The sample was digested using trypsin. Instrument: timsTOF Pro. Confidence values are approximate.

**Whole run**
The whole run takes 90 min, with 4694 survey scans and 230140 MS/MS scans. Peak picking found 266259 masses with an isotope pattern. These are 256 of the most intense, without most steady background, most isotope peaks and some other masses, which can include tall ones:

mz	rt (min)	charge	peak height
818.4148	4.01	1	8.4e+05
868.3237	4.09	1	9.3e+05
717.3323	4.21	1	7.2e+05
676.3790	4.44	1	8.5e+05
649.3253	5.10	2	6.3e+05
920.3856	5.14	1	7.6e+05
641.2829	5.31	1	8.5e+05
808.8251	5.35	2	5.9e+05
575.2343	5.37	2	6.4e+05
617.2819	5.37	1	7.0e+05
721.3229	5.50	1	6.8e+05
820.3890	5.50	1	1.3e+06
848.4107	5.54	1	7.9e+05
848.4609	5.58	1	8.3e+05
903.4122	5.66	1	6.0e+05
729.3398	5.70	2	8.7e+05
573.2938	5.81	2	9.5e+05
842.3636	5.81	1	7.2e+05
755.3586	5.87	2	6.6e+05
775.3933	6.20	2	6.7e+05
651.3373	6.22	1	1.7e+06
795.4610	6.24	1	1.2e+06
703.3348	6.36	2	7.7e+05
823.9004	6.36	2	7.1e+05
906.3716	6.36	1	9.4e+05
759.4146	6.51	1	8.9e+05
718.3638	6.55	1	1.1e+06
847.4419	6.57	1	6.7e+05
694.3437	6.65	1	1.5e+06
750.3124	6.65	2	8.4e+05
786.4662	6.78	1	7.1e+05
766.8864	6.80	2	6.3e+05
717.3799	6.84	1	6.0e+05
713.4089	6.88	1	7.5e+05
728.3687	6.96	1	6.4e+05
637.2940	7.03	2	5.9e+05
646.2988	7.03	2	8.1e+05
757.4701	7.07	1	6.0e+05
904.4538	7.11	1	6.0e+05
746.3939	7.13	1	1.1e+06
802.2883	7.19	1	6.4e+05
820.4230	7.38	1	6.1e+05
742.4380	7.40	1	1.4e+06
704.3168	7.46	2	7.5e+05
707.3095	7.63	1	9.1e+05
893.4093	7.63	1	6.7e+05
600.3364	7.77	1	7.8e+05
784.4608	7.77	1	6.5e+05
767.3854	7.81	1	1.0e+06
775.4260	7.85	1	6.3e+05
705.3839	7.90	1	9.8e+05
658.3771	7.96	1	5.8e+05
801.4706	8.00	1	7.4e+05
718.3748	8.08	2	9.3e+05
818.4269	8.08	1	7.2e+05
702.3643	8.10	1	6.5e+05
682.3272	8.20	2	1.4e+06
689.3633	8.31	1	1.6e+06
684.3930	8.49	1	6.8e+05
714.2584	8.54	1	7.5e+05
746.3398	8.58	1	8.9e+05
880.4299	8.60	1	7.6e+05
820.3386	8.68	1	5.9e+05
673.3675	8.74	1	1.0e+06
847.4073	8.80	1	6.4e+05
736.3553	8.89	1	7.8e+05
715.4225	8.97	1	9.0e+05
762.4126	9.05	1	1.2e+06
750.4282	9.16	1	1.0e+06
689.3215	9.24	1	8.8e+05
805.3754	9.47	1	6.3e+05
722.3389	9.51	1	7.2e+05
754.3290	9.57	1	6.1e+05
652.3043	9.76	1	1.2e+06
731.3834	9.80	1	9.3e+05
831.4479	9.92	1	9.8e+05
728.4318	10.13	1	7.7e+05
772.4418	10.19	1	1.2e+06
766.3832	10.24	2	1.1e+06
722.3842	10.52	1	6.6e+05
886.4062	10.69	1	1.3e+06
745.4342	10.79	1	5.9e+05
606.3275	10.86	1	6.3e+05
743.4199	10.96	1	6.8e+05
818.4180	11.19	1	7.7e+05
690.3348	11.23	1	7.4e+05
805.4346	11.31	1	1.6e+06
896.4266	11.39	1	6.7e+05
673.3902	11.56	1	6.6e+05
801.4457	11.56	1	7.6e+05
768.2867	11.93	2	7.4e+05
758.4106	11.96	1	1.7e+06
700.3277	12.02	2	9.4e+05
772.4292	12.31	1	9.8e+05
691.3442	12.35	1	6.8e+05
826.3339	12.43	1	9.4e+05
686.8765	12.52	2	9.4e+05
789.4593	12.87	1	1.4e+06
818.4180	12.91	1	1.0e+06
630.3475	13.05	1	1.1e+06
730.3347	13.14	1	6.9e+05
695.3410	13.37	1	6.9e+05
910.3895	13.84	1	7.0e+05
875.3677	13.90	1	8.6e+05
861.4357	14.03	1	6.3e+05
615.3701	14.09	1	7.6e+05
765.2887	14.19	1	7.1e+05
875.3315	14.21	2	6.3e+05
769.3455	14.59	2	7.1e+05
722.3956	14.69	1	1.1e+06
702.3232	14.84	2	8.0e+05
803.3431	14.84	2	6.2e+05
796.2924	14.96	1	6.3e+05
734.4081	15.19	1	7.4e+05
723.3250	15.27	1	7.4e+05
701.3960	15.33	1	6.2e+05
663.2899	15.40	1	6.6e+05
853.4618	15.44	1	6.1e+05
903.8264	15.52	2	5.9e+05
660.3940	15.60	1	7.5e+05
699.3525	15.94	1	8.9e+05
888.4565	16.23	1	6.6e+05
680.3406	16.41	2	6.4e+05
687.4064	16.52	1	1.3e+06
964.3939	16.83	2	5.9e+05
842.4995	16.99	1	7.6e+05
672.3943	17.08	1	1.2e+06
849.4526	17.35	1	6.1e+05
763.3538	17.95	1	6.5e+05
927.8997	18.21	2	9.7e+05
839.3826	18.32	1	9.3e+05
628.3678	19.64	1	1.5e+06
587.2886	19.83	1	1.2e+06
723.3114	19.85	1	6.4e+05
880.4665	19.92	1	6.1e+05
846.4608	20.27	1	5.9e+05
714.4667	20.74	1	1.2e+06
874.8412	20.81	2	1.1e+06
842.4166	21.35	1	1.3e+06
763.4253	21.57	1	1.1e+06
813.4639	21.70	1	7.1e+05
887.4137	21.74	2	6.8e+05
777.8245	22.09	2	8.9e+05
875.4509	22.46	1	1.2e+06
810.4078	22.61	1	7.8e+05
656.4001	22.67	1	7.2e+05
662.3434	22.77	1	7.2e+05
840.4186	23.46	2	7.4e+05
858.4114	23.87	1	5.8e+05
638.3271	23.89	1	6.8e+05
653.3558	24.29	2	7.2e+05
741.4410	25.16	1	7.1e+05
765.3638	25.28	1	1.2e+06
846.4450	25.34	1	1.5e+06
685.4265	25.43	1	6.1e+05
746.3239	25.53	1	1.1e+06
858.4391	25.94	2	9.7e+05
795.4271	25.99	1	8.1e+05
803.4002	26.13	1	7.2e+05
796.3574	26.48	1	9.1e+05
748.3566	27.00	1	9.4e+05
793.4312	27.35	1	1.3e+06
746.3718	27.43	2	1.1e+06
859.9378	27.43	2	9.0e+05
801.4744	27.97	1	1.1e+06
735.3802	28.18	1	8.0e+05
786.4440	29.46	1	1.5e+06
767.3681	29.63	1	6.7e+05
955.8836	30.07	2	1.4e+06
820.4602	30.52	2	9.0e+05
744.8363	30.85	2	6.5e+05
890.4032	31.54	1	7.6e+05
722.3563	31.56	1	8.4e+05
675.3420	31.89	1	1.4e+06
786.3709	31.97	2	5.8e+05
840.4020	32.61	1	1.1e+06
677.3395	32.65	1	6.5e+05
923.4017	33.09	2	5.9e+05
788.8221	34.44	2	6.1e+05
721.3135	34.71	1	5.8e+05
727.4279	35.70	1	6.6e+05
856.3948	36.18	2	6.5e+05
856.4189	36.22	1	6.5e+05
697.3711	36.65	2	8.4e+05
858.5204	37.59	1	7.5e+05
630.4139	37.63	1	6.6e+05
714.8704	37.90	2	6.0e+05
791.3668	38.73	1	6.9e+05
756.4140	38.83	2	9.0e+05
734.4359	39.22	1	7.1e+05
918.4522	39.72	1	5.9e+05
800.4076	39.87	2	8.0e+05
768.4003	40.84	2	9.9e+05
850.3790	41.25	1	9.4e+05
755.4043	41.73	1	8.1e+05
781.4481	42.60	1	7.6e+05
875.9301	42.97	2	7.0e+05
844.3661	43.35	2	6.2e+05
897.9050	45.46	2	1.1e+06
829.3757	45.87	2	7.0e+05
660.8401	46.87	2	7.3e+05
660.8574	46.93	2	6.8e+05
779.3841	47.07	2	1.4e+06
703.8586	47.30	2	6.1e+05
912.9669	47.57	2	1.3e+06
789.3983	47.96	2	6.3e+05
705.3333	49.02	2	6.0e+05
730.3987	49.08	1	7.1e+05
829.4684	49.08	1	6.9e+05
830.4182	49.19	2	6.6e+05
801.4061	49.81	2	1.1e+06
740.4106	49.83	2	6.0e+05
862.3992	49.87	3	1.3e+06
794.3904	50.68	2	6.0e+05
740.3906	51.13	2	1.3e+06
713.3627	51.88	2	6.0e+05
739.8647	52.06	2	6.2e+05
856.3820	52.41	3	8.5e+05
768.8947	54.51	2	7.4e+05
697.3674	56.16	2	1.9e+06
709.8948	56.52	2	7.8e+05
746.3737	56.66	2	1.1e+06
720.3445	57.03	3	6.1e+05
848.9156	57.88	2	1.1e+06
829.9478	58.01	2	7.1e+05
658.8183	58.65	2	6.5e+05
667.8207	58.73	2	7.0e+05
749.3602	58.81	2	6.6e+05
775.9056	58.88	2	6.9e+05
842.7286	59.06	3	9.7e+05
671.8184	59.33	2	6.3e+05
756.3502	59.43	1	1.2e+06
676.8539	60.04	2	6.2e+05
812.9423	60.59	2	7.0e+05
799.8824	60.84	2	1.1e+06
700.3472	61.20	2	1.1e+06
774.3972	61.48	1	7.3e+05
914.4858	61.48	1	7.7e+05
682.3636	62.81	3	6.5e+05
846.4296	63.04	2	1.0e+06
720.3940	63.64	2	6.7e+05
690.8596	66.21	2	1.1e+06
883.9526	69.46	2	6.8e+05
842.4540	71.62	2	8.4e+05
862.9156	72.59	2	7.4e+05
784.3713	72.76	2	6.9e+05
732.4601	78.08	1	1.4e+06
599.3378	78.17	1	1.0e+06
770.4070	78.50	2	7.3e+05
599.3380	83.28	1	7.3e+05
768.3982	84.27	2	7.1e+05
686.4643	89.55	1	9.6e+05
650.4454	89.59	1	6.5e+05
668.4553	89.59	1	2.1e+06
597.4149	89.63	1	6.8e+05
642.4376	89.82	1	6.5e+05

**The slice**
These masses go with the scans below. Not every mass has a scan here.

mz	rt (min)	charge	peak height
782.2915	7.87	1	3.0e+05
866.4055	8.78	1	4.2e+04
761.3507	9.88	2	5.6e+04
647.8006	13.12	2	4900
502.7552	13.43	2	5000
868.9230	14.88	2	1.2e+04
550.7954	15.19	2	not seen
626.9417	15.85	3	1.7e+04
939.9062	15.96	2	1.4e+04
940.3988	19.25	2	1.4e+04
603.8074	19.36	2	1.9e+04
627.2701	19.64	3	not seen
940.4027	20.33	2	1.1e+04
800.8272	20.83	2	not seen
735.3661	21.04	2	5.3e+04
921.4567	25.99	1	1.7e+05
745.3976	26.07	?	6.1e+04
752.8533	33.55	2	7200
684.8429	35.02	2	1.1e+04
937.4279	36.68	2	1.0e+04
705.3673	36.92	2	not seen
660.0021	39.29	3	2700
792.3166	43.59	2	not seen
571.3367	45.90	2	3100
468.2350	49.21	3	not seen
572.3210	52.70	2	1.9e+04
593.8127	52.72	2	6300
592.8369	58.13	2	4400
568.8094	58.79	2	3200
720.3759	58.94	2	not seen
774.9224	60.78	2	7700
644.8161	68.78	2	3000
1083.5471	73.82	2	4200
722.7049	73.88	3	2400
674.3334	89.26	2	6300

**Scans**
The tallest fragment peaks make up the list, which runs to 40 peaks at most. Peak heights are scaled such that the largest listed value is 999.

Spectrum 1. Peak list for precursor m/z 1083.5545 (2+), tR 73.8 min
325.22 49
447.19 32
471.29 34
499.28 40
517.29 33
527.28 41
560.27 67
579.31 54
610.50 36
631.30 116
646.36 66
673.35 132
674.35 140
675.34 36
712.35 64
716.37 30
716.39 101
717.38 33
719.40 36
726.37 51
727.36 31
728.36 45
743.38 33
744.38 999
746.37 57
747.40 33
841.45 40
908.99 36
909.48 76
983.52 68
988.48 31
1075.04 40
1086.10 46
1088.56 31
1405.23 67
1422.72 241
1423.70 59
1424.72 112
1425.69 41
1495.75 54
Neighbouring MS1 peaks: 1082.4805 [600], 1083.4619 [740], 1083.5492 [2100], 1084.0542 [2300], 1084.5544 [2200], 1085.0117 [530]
Match: SDFPLLAPPTNYGLYEQLK 90%
Assignments:
- 1422.72: y12
- 747.40: y13 2+
- 908.99: y16 2+
- 447.19: b4
- 560.27: b5
- 673.35: b6
- 744.38: b7
- 841.45: b8
- 726.37: b7-H2O
- 716.39: a7
- 1075.04: prec-NH3 2+
- 909.48: y16 2+ 13C

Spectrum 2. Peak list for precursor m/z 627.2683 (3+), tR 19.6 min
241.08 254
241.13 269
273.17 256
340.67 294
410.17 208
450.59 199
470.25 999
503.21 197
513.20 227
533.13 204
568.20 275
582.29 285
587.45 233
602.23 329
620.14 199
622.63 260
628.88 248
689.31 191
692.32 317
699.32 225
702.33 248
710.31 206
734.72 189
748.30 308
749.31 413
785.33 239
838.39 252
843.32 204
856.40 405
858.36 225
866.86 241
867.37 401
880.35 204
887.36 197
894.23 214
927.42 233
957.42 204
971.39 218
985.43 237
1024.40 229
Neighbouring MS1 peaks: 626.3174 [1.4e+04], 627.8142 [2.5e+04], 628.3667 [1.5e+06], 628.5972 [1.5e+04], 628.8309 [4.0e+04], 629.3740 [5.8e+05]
Match: FYNN(deam)HAFEEQEPPEK 50%; else FYN(deam)NHAFEEQEPPEK 45%
Positional isomers that this scan does not fully resolve.
Assignments (best match):
- 470.25: y4
- 856.40: y7
- 985.43: y8
- 785.33: y13 2+
- 866.86: y14 2+
- 748.30: b6
- 1024.40: b8
- 710.31: y6-NH3
- 838.39: y7-H2O
- 858.36: y14-NH3 2+
- 867.37: y14 2+ 13C

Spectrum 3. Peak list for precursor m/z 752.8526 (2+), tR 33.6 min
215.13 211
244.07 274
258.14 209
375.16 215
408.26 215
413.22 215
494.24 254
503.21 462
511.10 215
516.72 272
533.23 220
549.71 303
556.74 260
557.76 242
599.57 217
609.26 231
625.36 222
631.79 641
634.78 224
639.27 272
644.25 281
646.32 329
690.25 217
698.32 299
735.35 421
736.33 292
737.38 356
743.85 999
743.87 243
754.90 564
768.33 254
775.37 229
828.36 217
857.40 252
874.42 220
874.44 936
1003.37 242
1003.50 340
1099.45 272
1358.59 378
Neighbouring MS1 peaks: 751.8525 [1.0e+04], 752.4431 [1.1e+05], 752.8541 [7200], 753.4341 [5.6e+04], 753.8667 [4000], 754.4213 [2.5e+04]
Match: ELMEQHSQDFIK 65%
Assignments:
- 737.38: y6
- 874.44: y7
- 631.79: y10 2+
- 503.21: b4
- 768.33: b6
- 549.71: b9 2+
- 1358.59: b11
- 857.40: y7-NH3
- 557.76: y9-NH3 2+
- 743.85: prec-H2O 2+

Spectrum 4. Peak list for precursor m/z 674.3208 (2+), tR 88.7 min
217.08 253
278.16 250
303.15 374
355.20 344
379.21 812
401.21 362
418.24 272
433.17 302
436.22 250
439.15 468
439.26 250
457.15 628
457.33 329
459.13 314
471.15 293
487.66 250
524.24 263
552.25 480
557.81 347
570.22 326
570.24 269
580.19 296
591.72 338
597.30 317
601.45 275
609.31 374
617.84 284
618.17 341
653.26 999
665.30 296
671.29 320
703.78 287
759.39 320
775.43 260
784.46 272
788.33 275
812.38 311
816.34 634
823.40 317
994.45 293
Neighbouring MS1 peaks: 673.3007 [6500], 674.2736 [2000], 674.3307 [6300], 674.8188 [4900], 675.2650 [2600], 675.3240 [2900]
Match: unknown

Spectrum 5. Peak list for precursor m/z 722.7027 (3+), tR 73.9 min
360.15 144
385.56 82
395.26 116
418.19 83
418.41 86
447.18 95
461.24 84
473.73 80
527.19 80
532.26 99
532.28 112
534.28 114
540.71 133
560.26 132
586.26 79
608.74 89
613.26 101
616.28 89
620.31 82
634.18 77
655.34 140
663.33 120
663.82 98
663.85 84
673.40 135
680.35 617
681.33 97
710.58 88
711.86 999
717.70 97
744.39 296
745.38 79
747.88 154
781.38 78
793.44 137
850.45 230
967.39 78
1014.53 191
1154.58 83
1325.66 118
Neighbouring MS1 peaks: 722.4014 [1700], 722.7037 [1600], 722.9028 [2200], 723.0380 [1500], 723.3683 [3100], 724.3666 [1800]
Same neutral mass as scan 1, in a different charge state and at about the same time. The peaks in common include that scan's b4, b5 and b7.
Match: SDFPLLAPPTNYGLYEQLK 90%
Assignments:
- 680.35: y5
- 793.44: y6
- 850.45: y7
- 1325.66: y11
- 663.33: y11 2+
- 711.86: y12 2+
- 447.18: b4
- 560.26: b5
- 744.39: b7
- 655.34: b6-H2O
- 360.15: internal DFP
- 395.26: internal PLLA

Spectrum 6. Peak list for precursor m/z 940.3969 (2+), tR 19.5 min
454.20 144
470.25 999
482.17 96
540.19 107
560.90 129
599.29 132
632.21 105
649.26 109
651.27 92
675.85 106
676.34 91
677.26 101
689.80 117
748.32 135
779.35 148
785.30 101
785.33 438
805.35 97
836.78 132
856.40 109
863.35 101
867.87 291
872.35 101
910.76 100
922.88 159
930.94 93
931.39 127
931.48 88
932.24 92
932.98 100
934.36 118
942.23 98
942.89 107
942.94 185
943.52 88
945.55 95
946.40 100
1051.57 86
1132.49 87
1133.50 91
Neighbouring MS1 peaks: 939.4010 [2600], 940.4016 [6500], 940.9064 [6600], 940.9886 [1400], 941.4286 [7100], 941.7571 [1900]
Match: FYNN(deam)HAFEEQEPPEK 35%; else FYN(deam)NHAFEEQEPPEK 20%
Positional isomers that this scan does not fully resolve.
Assignments (best match):
- 470.25: y4
- 599.29: y5
- 856.40: y7
- 1132.49: y9
- 785.33: y13 2+
- 540.19: b4
- 677.26: b5
- 649.26: a5
- 931.39: prec-H2O 2+
- 1133.50: y9 13C

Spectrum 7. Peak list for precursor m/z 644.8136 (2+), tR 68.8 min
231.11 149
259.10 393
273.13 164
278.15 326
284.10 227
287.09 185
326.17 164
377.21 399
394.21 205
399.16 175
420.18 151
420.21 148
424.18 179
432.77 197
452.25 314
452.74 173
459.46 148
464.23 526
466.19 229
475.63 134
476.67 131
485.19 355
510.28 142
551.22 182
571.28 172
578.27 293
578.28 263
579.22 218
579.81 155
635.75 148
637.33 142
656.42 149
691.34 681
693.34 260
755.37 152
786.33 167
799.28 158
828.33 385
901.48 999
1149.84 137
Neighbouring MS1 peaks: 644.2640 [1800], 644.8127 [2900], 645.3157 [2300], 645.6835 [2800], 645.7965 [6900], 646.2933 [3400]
Match: (pyro)-EFEPLLNWMK 75%
Assignments:
- 278.15: y2
- 464.23: y3
- 578.28: y4
- 691.34: y5
- 901.48: y7
- 259.10: b2
- 485.19: b4
- 394.21: y6-NH3 2+
- 693.34: b6-H2O
- 231.11: a2

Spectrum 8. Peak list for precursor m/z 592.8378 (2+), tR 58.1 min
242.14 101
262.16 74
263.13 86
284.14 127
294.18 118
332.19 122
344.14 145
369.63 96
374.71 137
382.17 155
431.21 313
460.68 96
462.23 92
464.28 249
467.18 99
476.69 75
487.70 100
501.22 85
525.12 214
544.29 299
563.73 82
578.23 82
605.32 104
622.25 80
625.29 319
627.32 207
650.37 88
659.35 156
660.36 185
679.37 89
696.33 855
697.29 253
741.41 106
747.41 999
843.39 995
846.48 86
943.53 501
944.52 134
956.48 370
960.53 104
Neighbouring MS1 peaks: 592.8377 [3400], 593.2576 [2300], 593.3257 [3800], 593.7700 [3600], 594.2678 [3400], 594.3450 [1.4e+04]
Match: LQPVPWFIGK 99%
Assignments:
- 464.28: y4
- 650.37: y5
- 747.41: y6
- 846.48: y7
- 943.53: y8
- 242.14: b2
- 294.18: internal PVP
- 431.21: internal PWF
- 544.29: internal PWFI
- 627.32: internal PVPWF

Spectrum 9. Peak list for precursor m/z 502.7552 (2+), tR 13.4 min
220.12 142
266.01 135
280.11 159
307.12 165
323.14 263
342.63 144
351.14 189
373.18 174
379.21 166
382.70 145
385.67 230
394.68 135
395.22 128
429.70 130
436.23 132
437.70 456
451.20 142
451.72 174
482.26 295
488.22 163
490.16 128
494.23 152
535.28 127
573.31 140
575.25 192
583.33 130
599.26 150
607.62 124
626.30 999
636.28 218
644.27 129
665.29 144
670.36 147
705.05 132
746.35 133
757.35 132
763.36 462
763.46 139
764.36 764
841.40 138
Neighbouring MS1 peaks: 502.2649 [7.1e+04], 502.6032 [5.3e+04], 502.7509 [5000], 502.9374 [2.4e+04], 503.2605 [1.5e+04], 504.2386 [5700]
Match: LQHGSSFTK 99%
Assignments:
- 395.22: y3
- 482.26: y4
- 626.30: y6
- 763.36: y7
- 379.21: b3
- 436.23: b4
- 757.35: b7
- 429.70: b8 2+
- 746.35: y7-NH3
- 373.18: y7-H2O 2+
- 437.70: y8-NH3 2+
- 323.14: internal QHG

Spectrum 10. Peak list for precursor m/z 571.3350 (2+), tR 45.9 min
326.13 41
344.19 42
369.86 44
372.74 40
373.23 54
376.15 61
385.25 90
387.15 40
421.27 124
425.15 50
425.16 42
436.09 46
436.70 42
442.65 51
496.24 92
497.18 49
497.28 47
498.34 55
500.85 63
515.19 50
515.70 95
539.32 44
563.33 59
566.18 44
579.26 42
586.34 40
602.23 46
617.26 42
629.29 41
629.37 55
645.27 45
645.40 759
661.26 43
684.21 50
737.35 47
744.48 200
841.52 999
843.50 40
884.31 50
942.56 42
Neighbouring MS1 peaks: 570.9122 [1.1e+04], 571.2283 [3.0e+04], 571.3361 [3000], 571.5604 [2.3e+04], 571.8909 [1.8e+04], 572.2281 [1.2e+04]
Match: AGATPVFIPLR 99%
Assignments:
- 385.25: y3
- 498.34: y4
- 645.40: y5
- 744.48: y6
- 372.74: y6 2+
- 841.52: y7
- 421.27: y7 2+
- 942.56: y8
- 497.28: b6
- 344.19: internal PVF

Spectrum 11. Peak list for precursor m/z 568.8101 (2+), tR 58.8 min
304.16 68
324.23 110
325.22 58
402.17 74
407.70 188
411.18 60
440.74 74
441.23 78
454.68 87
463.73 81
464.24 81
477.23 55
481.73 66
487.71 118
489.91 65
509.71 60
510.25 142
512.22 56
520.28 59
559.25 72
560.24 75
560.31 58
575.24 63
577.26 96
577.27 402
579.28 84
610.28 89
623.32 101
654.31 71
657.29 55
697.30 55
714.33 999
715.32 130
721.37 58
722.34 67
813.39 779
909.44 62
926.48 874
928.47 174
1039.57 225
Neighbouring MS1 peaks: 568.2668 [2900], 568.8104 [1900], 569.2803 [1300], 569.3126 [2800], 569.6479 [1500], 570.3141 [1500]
Match: PILVHC(cam)LER 99%
Assignments:
- 304.16: y2
- 577.27: y4
- 714.33: y5
- 813.39: y6
- 926.48: y7
- 1039.57: y8
- 324.23: b3
- 559.25: y4-H2O
- 560.24: y4-NH3
- 697.30: y5-NH3
- 909.44: y7-NH3
- 411.18: internal HC(cam)L
- 510.25: internal LVHC(cam)

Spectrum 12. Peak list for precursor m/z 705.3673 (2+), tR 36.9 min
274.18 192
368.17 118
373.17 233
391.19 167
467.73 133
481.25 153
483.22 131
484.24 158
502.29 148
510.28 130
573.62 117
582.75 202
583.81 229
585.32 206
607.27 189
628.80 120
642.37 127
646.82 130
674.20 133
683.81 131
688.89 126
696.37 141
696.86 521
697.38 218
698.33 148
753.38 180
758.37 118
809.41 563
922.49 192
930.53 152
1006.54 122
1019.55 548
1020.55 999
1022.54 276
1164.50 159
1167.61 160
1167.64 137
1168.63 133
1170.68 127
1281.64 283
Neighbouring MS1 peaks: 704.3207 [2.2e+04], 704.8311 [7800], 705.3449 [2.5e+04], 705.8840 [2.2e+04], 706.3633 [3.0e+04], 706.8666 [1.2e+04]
Match: KDFPLSGYVEVR 99%
Assignments:
- 274.18: y2
- 502.29: y4
- 809.41: y7
- 922.49: y8
- 1019.55: y9
- 510.28: y9 2+
- 583.81: y10 2+
- 1281.64: y11
- 391.19: b3
- 696.37: prec-H2O 2+
- 696.86: prec-NH3 2+

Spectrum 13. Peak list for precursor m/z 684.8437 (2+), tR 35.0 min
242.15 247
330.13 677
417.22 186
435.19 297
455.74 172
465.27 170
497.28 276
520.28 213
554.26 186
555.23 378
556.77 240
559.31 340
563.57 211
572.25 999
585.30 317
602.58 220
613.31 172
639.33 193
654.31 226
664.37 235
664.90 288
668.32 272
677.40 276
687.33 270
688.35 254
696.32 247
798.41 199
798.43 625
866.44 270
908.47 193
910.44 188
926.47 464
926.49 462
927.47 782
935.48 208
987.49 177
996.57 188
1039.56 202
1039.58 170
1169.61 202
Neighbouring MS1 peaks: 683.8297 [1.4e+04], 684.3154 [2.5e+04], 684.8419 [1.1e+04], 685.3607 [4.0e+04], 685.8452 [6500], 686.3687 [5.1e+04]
Match: AEEIQIIHMER 70%
Assignments:
- 435.19: y3
- 798.43: y6
- 926.49: y7
- 1039.58: y8
- 520.28: y8 2+
- 330.13: b3
- 555.23: y4-NH3
- 668.32: y5-NH3
- 908.47: y7-H2O
- 554.26: b5-NH3

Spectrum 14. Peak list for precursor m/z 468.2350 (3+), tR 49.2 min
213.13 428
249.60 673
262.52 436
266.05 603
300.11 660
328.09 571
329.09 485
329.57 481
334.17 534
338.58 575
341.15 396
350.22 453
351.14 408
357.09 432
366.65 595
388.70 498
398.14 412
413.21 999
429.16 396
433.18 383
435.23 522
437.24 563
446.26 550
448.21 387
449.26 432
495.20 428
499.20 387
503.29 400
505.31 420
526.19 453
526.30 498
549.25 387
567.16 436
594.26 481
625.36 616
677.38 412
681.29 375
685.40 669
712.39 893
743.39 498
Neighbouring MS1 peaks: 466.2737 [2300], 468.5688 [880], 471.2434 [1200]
Match: no peptide assigned

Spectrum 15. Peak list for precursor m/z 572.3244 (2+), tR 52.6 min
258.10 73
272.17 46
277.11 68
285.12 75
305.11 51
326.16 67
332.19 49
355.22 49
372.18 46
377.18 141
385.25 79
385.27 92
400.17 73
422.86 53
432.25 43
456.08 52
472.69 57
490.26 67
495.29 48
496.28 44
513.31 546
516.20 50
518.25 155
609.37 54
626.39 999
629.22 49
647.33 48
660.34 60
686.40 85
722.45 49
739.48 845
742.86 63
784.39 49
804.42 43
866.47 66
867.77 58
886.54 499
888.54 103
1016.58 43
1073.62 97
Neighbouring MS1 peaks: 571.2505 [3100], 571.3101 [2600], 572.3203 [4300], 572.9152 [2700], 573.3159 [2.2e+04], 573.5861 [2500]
Match: AGEFLLQIPR 99%
Assignments:
- 272.17: y2
- 385.25: y3
- 513.31: y4
- 626.39: y5
- 739.48: y6
- 886.54: y7
- 258.10: b3
- 518.25: b5
- 496.28: y4-NH3
- 609.37: y5-NH3
- 722.45: y6-NH3
- 490.26: a5
- 277.11: internal EF

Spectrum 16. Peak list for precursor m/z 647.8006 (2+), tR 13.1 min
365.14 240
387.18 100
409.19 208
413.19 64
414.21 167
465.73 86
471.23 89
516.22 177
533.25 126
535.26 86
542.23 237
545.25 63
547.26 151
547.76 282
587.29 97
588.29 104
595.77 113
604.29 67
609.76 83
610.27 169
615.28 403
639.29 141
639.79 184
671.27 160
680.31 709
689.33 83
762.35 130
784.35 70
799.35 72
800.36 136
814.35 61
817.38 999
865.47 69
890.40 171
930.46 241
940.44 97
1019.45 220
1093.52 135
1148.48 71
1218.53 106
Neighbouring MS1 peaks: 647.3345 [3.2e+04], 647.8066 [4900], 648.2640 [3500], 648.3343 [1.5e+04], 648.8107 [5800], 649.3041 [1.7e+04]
Match: SNYLHFQEEK 99%
Assignments:
- 533.25: y4
- 680.31: y5
- 817.38: y6
- 409.19: y6 2+
- 930.46: y7
- 465.73: y7 2+
- 1093.52: y8
- 547.26: y8 2+
- 604.29: y9 2+
- 365.14: b3
- 615.28: b5
- 762.35: b6
- 890.40: b7
- 1019.45: b8
- 1148.48: b9
- 387.18: y3-H2O
- 516.22: y4-NH3
- 799.35: y6-H2O
- 800.36: y6-NH3
- 595.77: y9-NH3 2+
- 639.29: prec-NH3 2+
- 542.23: internal HFQE
- 639.79: prec-NH3 2+ 13C

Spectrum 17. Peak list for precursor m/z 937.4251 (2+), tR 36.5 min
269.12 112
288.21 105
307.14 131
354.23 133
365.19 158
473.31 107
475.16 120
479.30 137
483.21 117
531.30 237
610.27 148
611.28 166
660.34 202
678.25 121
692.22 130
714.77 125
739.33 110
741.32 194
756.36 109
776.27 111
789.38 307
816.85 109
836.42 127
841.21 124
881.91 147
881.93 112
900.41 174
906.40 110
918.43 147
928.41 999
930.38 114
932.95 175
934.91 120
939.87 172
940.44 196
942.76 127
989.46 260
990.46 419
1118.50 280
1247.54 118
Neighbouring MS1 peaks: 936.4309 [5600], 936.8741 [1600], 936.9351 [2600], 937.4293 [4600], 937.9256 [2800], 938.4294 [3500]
Match: QLQEQEEAEEEGWLR 99%
Assignments:
- 288.21: y2
- 531.30: y4
- 660.34: y5
- 789.38: y6
- 918.43: y7
- 989.46: y8
- 1118.50: y9
- 1247.54: y10
- 816.85: y13 2+
- 900.41: y7-H2O
- 610.27: b5-NH3
- 928.41: prec-H2O 2+

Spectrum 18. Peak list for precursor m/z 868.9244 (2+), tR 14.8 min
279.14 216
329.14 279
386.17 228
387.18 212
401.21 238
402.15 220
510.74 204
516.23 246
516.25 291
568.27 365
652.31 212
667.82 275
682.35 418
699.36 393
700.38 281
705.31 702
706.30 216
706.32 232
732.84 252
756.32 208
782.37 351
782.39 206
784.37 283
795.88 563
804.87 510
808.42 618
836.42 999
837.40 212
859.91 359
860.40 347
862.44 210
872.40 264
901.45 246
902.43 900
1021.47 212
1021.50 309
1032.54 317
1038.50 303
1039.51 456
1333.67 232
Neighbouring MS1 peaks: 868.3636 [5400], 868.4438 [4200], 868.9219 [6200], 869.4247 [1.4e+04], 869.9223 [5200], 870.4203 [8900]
Match: LGSQEALHPVHYEEK 70%
Assignments:
- 568.27: y4
- 901.45: y7
- 1038.50: y8
- 699.36: b7
- 836.42: b8
- 1032.54: b10
- 795.88: b14 2+
- 387.18: y3-H2O
- 1021.47: y8-NH3
- 510.74: y8-H2O 2+
- 1333.67: y11-H2O
- 667.82: y11-NH3 2+
- 682.35: b7-NH3
- 859.91: prec-H2O 2+

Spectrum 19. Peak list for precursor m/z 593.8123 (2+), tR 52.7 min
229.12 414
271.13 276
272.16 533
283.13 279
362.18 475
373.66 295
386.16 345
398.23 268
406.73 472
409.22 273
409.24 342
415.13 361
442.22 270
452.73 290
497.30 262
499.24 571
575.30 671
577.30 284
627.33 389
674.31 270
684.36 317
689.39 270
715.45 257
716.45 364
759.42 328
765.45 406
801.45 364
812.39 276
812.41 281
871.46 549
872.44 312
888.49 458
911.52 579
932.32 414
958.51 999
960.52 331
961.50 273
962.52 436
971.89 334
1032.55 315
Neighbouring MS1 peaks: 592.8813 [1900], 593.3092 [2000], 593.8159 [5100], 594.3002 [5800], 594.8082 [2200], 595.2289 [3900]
Match: DLAQALLDAEK 50%
Assignments:
- 575.30: y5
- 759.42: y7
- 958.51: y9
- 229.12: b2
- 499.24: b5
- 272.16: a3

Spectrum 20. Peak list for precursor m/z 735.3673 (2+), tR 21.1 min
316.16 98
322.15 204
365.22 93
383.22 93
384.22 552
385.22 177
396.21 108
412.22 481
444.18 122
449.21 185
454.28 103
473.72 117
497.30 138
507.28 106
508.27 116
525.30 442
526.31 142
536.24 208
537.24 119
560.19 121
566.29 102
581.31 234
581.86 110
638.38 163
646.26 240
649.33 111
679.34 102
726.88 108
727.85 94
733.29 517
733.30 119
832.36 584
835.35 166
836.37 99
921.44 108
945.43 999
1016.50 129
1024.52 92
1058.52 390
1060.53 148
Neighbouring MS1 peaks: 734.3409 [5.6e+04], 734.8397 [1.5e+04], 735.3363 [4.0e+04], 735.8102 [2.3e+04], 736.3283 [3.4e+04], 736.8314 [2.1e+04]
Match: PSNIILVSSDHC(cam)K 90%
Assignments:
- 646.26: y5
- 733.29: y6
- 832.36: y7
- 945.43: y8
- 1058.52: y9
- 412.22: b4
- 525.30: b5
- 638.38: b6
- 508.27: b5-NH3
- 384.22: a4

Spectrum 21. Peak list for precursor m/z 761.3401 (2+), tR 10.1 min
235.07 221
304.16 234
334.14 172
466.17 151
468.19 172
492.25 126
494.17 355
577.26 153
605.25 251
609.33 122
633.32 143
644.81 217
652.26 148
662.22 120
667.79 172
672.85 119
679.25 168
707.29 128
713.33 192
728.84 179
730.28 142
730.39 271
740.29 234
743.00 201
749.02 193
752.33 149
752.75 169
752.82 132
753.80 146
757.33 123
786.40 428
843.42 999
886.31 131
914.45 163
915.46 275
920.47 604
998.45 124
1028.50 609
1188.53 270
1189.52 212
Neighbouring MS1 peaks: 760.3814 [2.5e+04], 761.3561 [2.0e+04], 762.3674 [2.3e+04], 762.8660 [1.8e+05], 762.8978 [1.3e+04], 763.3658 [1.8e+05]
Match: SM(ox)VC(cam)NAGGPTNLER 80%
Assignments:
- 304.16: y2
- 786.40: y7
- 843.42: y8
- 914.45: y9
- 1028.50: y10
- 1188.53: y11
- 235.07: b2
- 334.14: b3
- 494.17: b4
- 679.25: b6
- 662.22: b6-NH3
- 466.17: a4
- 752.33: prec-H2O 2+
- 752.82: prec-NH3 2+

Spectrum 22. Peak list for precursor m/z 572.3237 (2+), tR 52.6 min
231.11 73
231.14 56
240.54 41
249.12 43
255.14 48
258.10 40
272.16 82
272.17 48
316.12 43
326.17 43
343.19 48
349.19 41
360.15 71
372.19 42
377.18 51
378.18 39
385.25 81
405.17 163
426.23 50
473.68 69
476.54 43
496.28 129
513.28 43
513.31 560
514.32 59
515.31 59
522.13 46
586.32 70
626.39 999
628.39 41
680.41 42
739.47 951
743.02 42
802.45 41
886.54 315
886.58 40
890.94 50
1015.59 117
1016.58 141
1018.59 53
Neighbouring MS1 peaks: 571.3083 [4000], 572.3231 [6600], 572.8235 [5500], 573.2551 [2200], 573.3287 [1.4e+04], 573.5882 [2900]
The same precursor as scan 15 and at about the same time. Shared peaks include that scan's b3, y2, y3, y4, y5, y6 and y7.
Match: AGEFLLQIPR 99%
Assignments:
- 272.17: y2
- 385.25: y3
- 513.31: y4
- 626.39: y5
- 739.47: y6
- 886.54: y7
- 1015.59: y8
- 258.10: b3
- 405.17: b4
- 255.14: y2-NH3
- 496.28: y4-NH3

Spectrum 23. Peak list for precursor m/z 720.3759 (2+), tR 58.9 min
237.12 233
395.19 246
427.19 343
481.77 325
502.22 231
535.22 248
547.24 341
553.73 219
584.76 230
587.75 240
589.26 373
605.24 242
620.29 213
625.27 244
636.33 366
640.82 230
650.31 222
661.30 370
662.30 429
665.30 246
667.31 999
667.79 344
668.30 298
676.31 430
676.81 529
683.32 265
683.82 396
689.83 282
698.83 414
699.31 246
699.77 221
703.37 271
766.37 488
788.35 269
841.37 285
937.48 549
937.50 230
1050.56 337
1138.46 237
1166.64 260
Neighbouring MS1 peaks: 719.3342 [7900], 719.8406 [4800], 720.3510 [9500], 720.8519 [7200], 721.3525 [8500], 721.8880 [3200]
Match: FQNLFSLSQLDK 30%; else FNQLM(ox)KRVMEK 15%
More than one sequence is compatible with the scan.
Assignments (best match):
- 937.50: y8
- 937.48: b8

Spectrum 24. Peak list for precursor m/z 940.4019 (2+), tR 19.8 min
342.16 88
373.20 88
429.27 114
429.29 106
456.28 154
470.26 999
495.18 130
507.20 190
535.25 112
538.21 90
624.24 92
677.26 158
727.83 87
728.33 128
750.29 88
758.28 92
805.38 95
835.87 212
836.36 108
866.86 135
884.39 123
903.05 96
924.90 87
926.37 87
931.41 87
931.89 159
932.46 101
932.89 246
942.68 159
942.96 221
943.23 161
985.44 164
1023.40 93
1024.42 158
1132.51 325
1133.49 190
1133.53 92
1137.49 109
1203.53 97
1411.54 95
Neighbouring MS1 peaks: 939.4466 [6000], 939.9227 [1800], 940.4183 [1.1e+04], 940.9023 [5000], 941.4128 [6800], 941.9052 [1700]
Match: FYN(deam)NHAFEEQEPPEK 85%; else FYNN(deam)HAFEEQEPPEK 10%
Positional isomers that this scan does not fully resolve.
Assignments (best match):
- 373.20: y3
- 470.26: y4
- 985.44: y8
- 1132.51: y9
- 1203.53: y10
- 727.83: y12 2+
- 866.86: y14 2+
- 677.26: b5
- 1024.42: b8
- 931.41: prec-H2O 2+
- 931.89: prec-NH3 2+
- 728.33: y12 2+ 13C

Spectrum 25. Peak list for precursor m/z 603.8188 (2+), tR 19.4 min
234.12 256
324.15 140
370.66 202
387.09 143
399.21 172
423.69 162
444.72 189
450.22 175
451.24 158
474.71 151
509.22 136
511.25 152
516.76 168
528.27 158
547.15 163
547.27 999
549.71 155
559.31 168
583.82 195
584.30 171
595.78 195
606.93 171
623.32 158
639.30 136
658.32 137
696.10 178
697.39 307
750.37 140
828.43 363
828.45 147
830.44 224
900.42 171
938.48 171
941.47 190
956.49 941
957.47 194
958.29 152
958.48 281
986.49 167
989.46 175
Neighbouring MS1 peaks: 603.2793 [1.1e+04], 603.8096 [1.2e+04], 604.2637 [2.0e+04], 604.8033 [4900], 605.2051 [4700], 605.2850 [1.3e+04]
Match: IHQMLHQATK 99%
Assignments:
- 584.30: y5
- 697.39: y6
- 828.45: y7
- 956.49: y8
- 547.27: y9 2+
- 623.32: b5
- 444.72: b7 2+
- 938.48: y8-H2O
- 941.47: b8-H2O

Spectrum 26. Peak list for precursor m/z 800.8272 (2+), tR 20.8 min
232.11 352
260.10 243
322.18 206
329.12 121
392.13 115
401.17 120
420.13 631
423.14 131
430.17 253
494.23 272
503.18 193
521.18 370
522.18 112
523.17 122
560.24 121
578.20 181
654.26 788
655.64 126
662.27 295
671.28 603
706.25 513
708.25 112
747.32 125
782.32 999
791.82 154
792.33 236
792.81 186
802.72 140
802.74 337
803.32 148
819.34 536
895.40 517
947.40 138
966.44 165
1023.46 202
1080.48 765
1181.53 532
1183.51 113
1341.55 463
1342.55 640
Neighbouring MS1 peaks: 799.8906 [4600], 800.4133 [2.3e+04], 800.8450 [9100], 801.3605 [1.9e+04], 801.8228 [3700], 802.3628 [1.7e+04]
Match: C(cam)VC(cam)TGGAIQC(cam)GDFR 99%
Assignments:
- 322.18: y2
- 494.23: y4
- 654.26: y5
- 782.32: y6
- 895.40: y7
- 966.44: y8
- 1023.46: y9
- 1080.48: y10
- 1181.53: y11
- 1341.55: y12
- 671.28: y12 2+
- 260.10: b2
- 420.13: b3
- 521.18: b4
- 578.20: b5
- 706.25: b7
- 819.34: b8
- 947.40: b9
- 662.27: y12-H2O 2+
- 232.11: a2
- 791.82: prec-H2O 2+
- 792.33: prec-NH3 2+
- 1342.55: y12 13C

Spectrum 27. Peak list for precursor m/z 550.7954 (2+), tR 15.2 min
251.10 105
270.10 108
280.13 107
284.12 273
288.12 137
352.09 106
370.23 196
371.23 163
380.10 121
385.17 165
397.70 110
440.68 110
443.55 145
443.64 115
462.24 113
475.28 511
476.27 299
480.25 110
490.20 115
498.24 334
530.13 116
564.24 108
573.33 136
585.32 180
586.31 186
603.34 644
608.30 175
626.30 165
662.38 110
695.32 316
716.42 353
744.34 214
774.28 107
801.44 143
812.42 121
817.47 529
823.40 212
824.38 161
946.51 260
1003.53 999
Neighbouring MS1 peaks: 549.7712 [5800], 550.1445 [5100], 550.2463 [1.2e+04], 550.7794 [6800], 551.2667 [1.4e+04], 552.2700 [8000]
Match: PGETIQSQIK 99%
Assignments:
- 475.28: y4
- 603.34: y5
- 716.42: y6
- 817.47: y7
- 946.51: y8
- 1003.53: y9
- 284.12: b3
- 385.17: b4
- 498.24: b5
- 626.30: b6
- 371.23: y3-NH3
- 585.32: y5-H2O
- 586.31: y5-NH3
- 608.30: b6-H2O
- 695.32: b7-H2O
- 824.38: b8-NH3

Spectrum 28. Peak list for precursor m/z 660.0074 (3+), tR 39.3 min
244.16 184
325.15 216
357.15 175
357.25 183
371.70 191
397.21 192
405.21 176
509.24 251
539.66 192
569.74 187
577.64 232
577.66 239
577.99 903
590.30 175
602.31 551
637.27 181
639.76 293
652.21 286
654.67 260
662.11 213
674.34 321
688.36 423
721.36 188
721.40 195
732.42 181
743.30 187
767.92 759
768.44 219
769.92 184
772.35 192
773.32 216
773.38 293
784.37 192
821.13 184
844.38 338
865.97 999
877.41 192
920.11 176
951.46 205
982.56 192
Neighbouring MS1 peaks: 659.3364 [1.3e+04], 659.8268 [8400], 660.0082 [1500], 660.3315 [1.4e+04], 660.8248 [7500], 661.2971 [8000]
Match: SC(cam)PVVQSTHHLFLDLPK 90%
Assignments:
- 357.25: y3
- 732.42: y6
- 982.56: y8
- 767.92: y13 2+
- 865.97: y15 2+

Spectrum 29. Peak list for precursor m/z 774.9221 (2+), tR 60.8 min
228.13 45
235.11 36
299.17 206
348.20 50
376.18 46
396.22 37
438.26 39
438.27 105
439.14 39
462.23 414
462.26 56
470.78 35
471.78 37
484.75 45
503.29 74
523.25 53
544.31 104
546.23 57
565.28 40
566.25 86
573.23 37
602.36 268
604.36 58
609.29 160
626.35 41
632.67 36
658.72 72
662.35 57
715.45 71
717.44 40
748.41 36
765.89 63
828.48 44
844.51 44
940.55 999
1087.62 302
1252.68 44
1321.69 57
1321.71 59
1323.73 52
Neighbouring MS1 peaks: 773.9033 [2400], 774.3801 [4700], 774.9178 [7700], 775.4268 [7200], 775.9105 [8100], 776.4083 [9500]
Match: NIAYFPQIVSVAAR 99%
Assignments:
- 503.29: y5
- 602.36: y6
- 715.45: y7
- 940.55: y9
- 470.78: y9 2+
- 1087.62: y10
- 544.31: y10 2+
- 1321.71: y12
- 228.13: b2
- 299.17: b3
- 462.23: b4
- 609.29: b5
- 462.26: y9-NH3 2+
- 235.11: internal AY
- 438.27: internal PQIV

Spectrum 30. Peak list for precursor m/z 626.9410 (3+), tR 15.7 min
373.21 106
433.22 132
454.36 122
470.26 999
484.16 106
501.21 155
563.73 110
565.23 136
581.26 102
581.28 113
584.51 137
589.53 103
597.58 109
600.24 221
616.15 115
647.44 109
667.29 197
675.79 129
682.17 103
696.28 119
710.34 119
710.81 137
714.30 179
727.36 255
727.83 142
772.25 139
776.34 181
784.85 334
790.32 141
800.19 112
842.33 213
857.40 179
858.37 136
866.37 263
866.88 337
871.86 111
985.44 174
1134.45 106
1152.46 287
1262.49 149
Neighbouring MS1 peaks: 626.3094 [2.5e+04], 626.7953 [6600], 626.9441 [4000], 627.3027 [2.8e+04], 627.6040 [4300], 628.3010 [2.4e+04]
Against scan 24, the neutral mass is about 0.99 Da lighter. Shared peaks include scan 24's y3, y4, y8 and y12 2+. Shifted by that mass, divided by the ion's charge: that scan's y14 2+ to 866.37.
Match: FYNNHAFEEQEPPEK 99%
Assignments:
- 373.21: y3
- 470.26: y4
- 727.36: y6
- 985.44: y8
- 727.83: y12 2+
- 784.85: y13 2+
- 866.37: y14 2+
- 1152.46: b9
- 866.88: b14 2+
- 581.28: y5-H2O
- 710.34: y6-NH3
- 776.34: y13-NH3 2+
- 1134.45: b9-H2O
- 1262.49: b10-H2O
- 696.28: b11-H2O 2+

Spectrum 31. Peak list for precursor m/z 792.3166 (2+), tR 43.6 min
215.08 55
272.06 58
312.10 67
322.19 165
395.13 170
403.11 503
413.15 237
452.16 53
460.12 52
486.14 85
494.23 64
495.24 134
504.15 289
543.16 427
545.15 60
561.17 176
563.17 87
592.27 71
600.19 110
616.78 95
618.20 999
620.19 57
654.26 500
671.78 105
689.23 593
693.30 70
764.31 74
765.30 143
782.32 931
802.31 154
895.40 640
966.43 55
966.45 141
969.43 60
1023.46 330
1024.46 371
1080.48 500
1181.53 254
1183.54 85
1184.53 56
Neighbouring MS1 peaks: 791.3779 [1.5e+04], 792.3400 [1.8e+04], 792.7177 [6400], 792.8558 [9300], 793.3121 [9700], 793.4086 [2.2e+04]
Relative to scan 26, the neutral mass is about 17.02 Da lighter. Shared peaks include scan 26's y4, y5, y6, y7, y8, y9, y10 and y11. Moved by the same mass: that scan's b3 to 403.11, b4 to 504.15, b5 to 561.17, b7 to 689.23, b8 to 802.31.
Match: C(pyrocam)VC(cam)TGGAIQC(cam)GDFR 75%
Assignments:
- 322.19: y2
- 494.23: y4
- 654.26: y5
- 782.32: y6
- 895.40: y7
- 966.43: y8
- 1023.46: y9
- 1080.48: y10
- 1181.53: y11
- 403.11: b3
- 504.15: b4
- 561.17: b5
- 618.20: b6
- 689.23: b7
- 802.31: b8
- 764.31: y6-H2O
- 765.30: y6-NH3
- 486.14: b4-H2O
- 543.16: b5-H2O
- 600.19: b6-H2O
- 215.08: a2
- 1024.46: y9 13C

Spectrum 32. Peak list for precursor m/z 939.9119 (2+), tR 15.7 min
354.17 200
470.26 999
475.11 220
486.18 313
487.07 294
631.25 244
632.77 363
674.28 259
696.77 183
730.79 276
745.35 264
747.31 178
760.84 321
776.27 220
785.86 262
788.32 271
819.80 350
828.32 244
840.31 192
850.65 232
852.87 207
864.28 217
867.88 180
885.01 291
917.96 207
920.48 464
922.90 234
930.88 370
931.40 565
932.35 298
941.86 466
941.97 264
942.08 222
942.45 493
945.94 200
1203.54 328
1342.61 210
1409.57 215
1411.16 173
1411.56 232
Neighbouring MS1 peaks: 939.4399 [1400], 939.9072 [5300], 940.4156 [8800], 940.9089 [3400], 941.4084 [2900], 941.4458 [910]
Match: FYNNHAFEEQEPPEK 60%
Assignments:
- 470.26: y4
- 1203.54: y10
- 747.31: b6
- 1409.57: b11
- 696.77: b11-NH3 2+
- 931.40: prec-NH3 2+

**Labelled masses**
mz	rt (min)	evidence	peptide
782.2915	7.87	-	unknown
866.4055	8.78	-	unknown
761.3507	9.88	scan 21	SM(ox)VC(cam)NAGGPTNLER (uncertain)
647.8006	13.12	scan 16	SNYLHFQEEK
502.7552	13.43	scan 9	LQHGSSFTK
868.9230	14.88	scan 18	LGSQEALHPVHYEEK (uncertain)
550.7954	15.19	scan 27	PGETIQSQIK
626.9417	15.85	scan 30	FYNNHAFEEQEPPEK
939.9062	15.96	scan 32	FYNNHAFEEQEPPEK (uncertain)
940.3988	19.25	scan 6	FYNN(deam)HAFEEQEPPEK (only a guess)
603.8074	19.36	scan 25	IHQMLHQATK
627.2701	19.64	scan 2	FYNN(deam)HAFEEQEPPEK (site uncertain)
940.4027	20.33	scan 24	FYN(deam)NHAFEEQEPPEK (site uncertain)
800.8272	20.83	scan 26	C(cam)VC(cam)TGGAIQC(cam)GDFR
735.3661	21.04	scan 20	PSNIILVSSDHC(cam)K
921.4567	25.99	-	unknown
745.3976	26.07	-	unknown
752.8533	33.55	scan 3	ELMEQHSQDFIK (uncertain)
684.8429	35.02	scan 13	AEEIQIIHMER (uncertain)
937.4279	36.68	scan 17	QLQEQEEAEEEGWLR
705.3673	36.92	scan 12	KDFPLSGYVEVR
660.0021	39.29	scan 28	SC(cam)PVVQSTHHLFLDLPK
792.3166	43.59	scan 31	C(pyrocam)VC(cam)TGGAIQC(cam)GDFR (uncertain)
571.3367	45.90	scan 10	AGATPVFIPLR
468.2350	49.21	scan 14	unknown
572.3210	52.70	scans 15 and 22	AGEFLLQIPR
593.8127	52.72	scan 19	DLAQALLDAEK (uncertain)
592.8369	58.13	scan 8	LQPVPWFIGK
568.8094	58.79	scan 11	PILVHC(cam)LER
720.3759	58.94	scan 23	FQNLFSLSQLDK (only a guess)
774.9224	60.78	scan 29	NIAYFPQIVSVAAR
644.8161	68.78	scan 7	(pyro)-EFEPLLNWMK (uncertain)
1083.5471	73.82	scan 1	SDFPLLAPPTNYGLYEQLK
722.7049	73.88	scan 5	SDFPLLAPPTNYGLYEQLK
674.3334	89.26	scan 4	unknown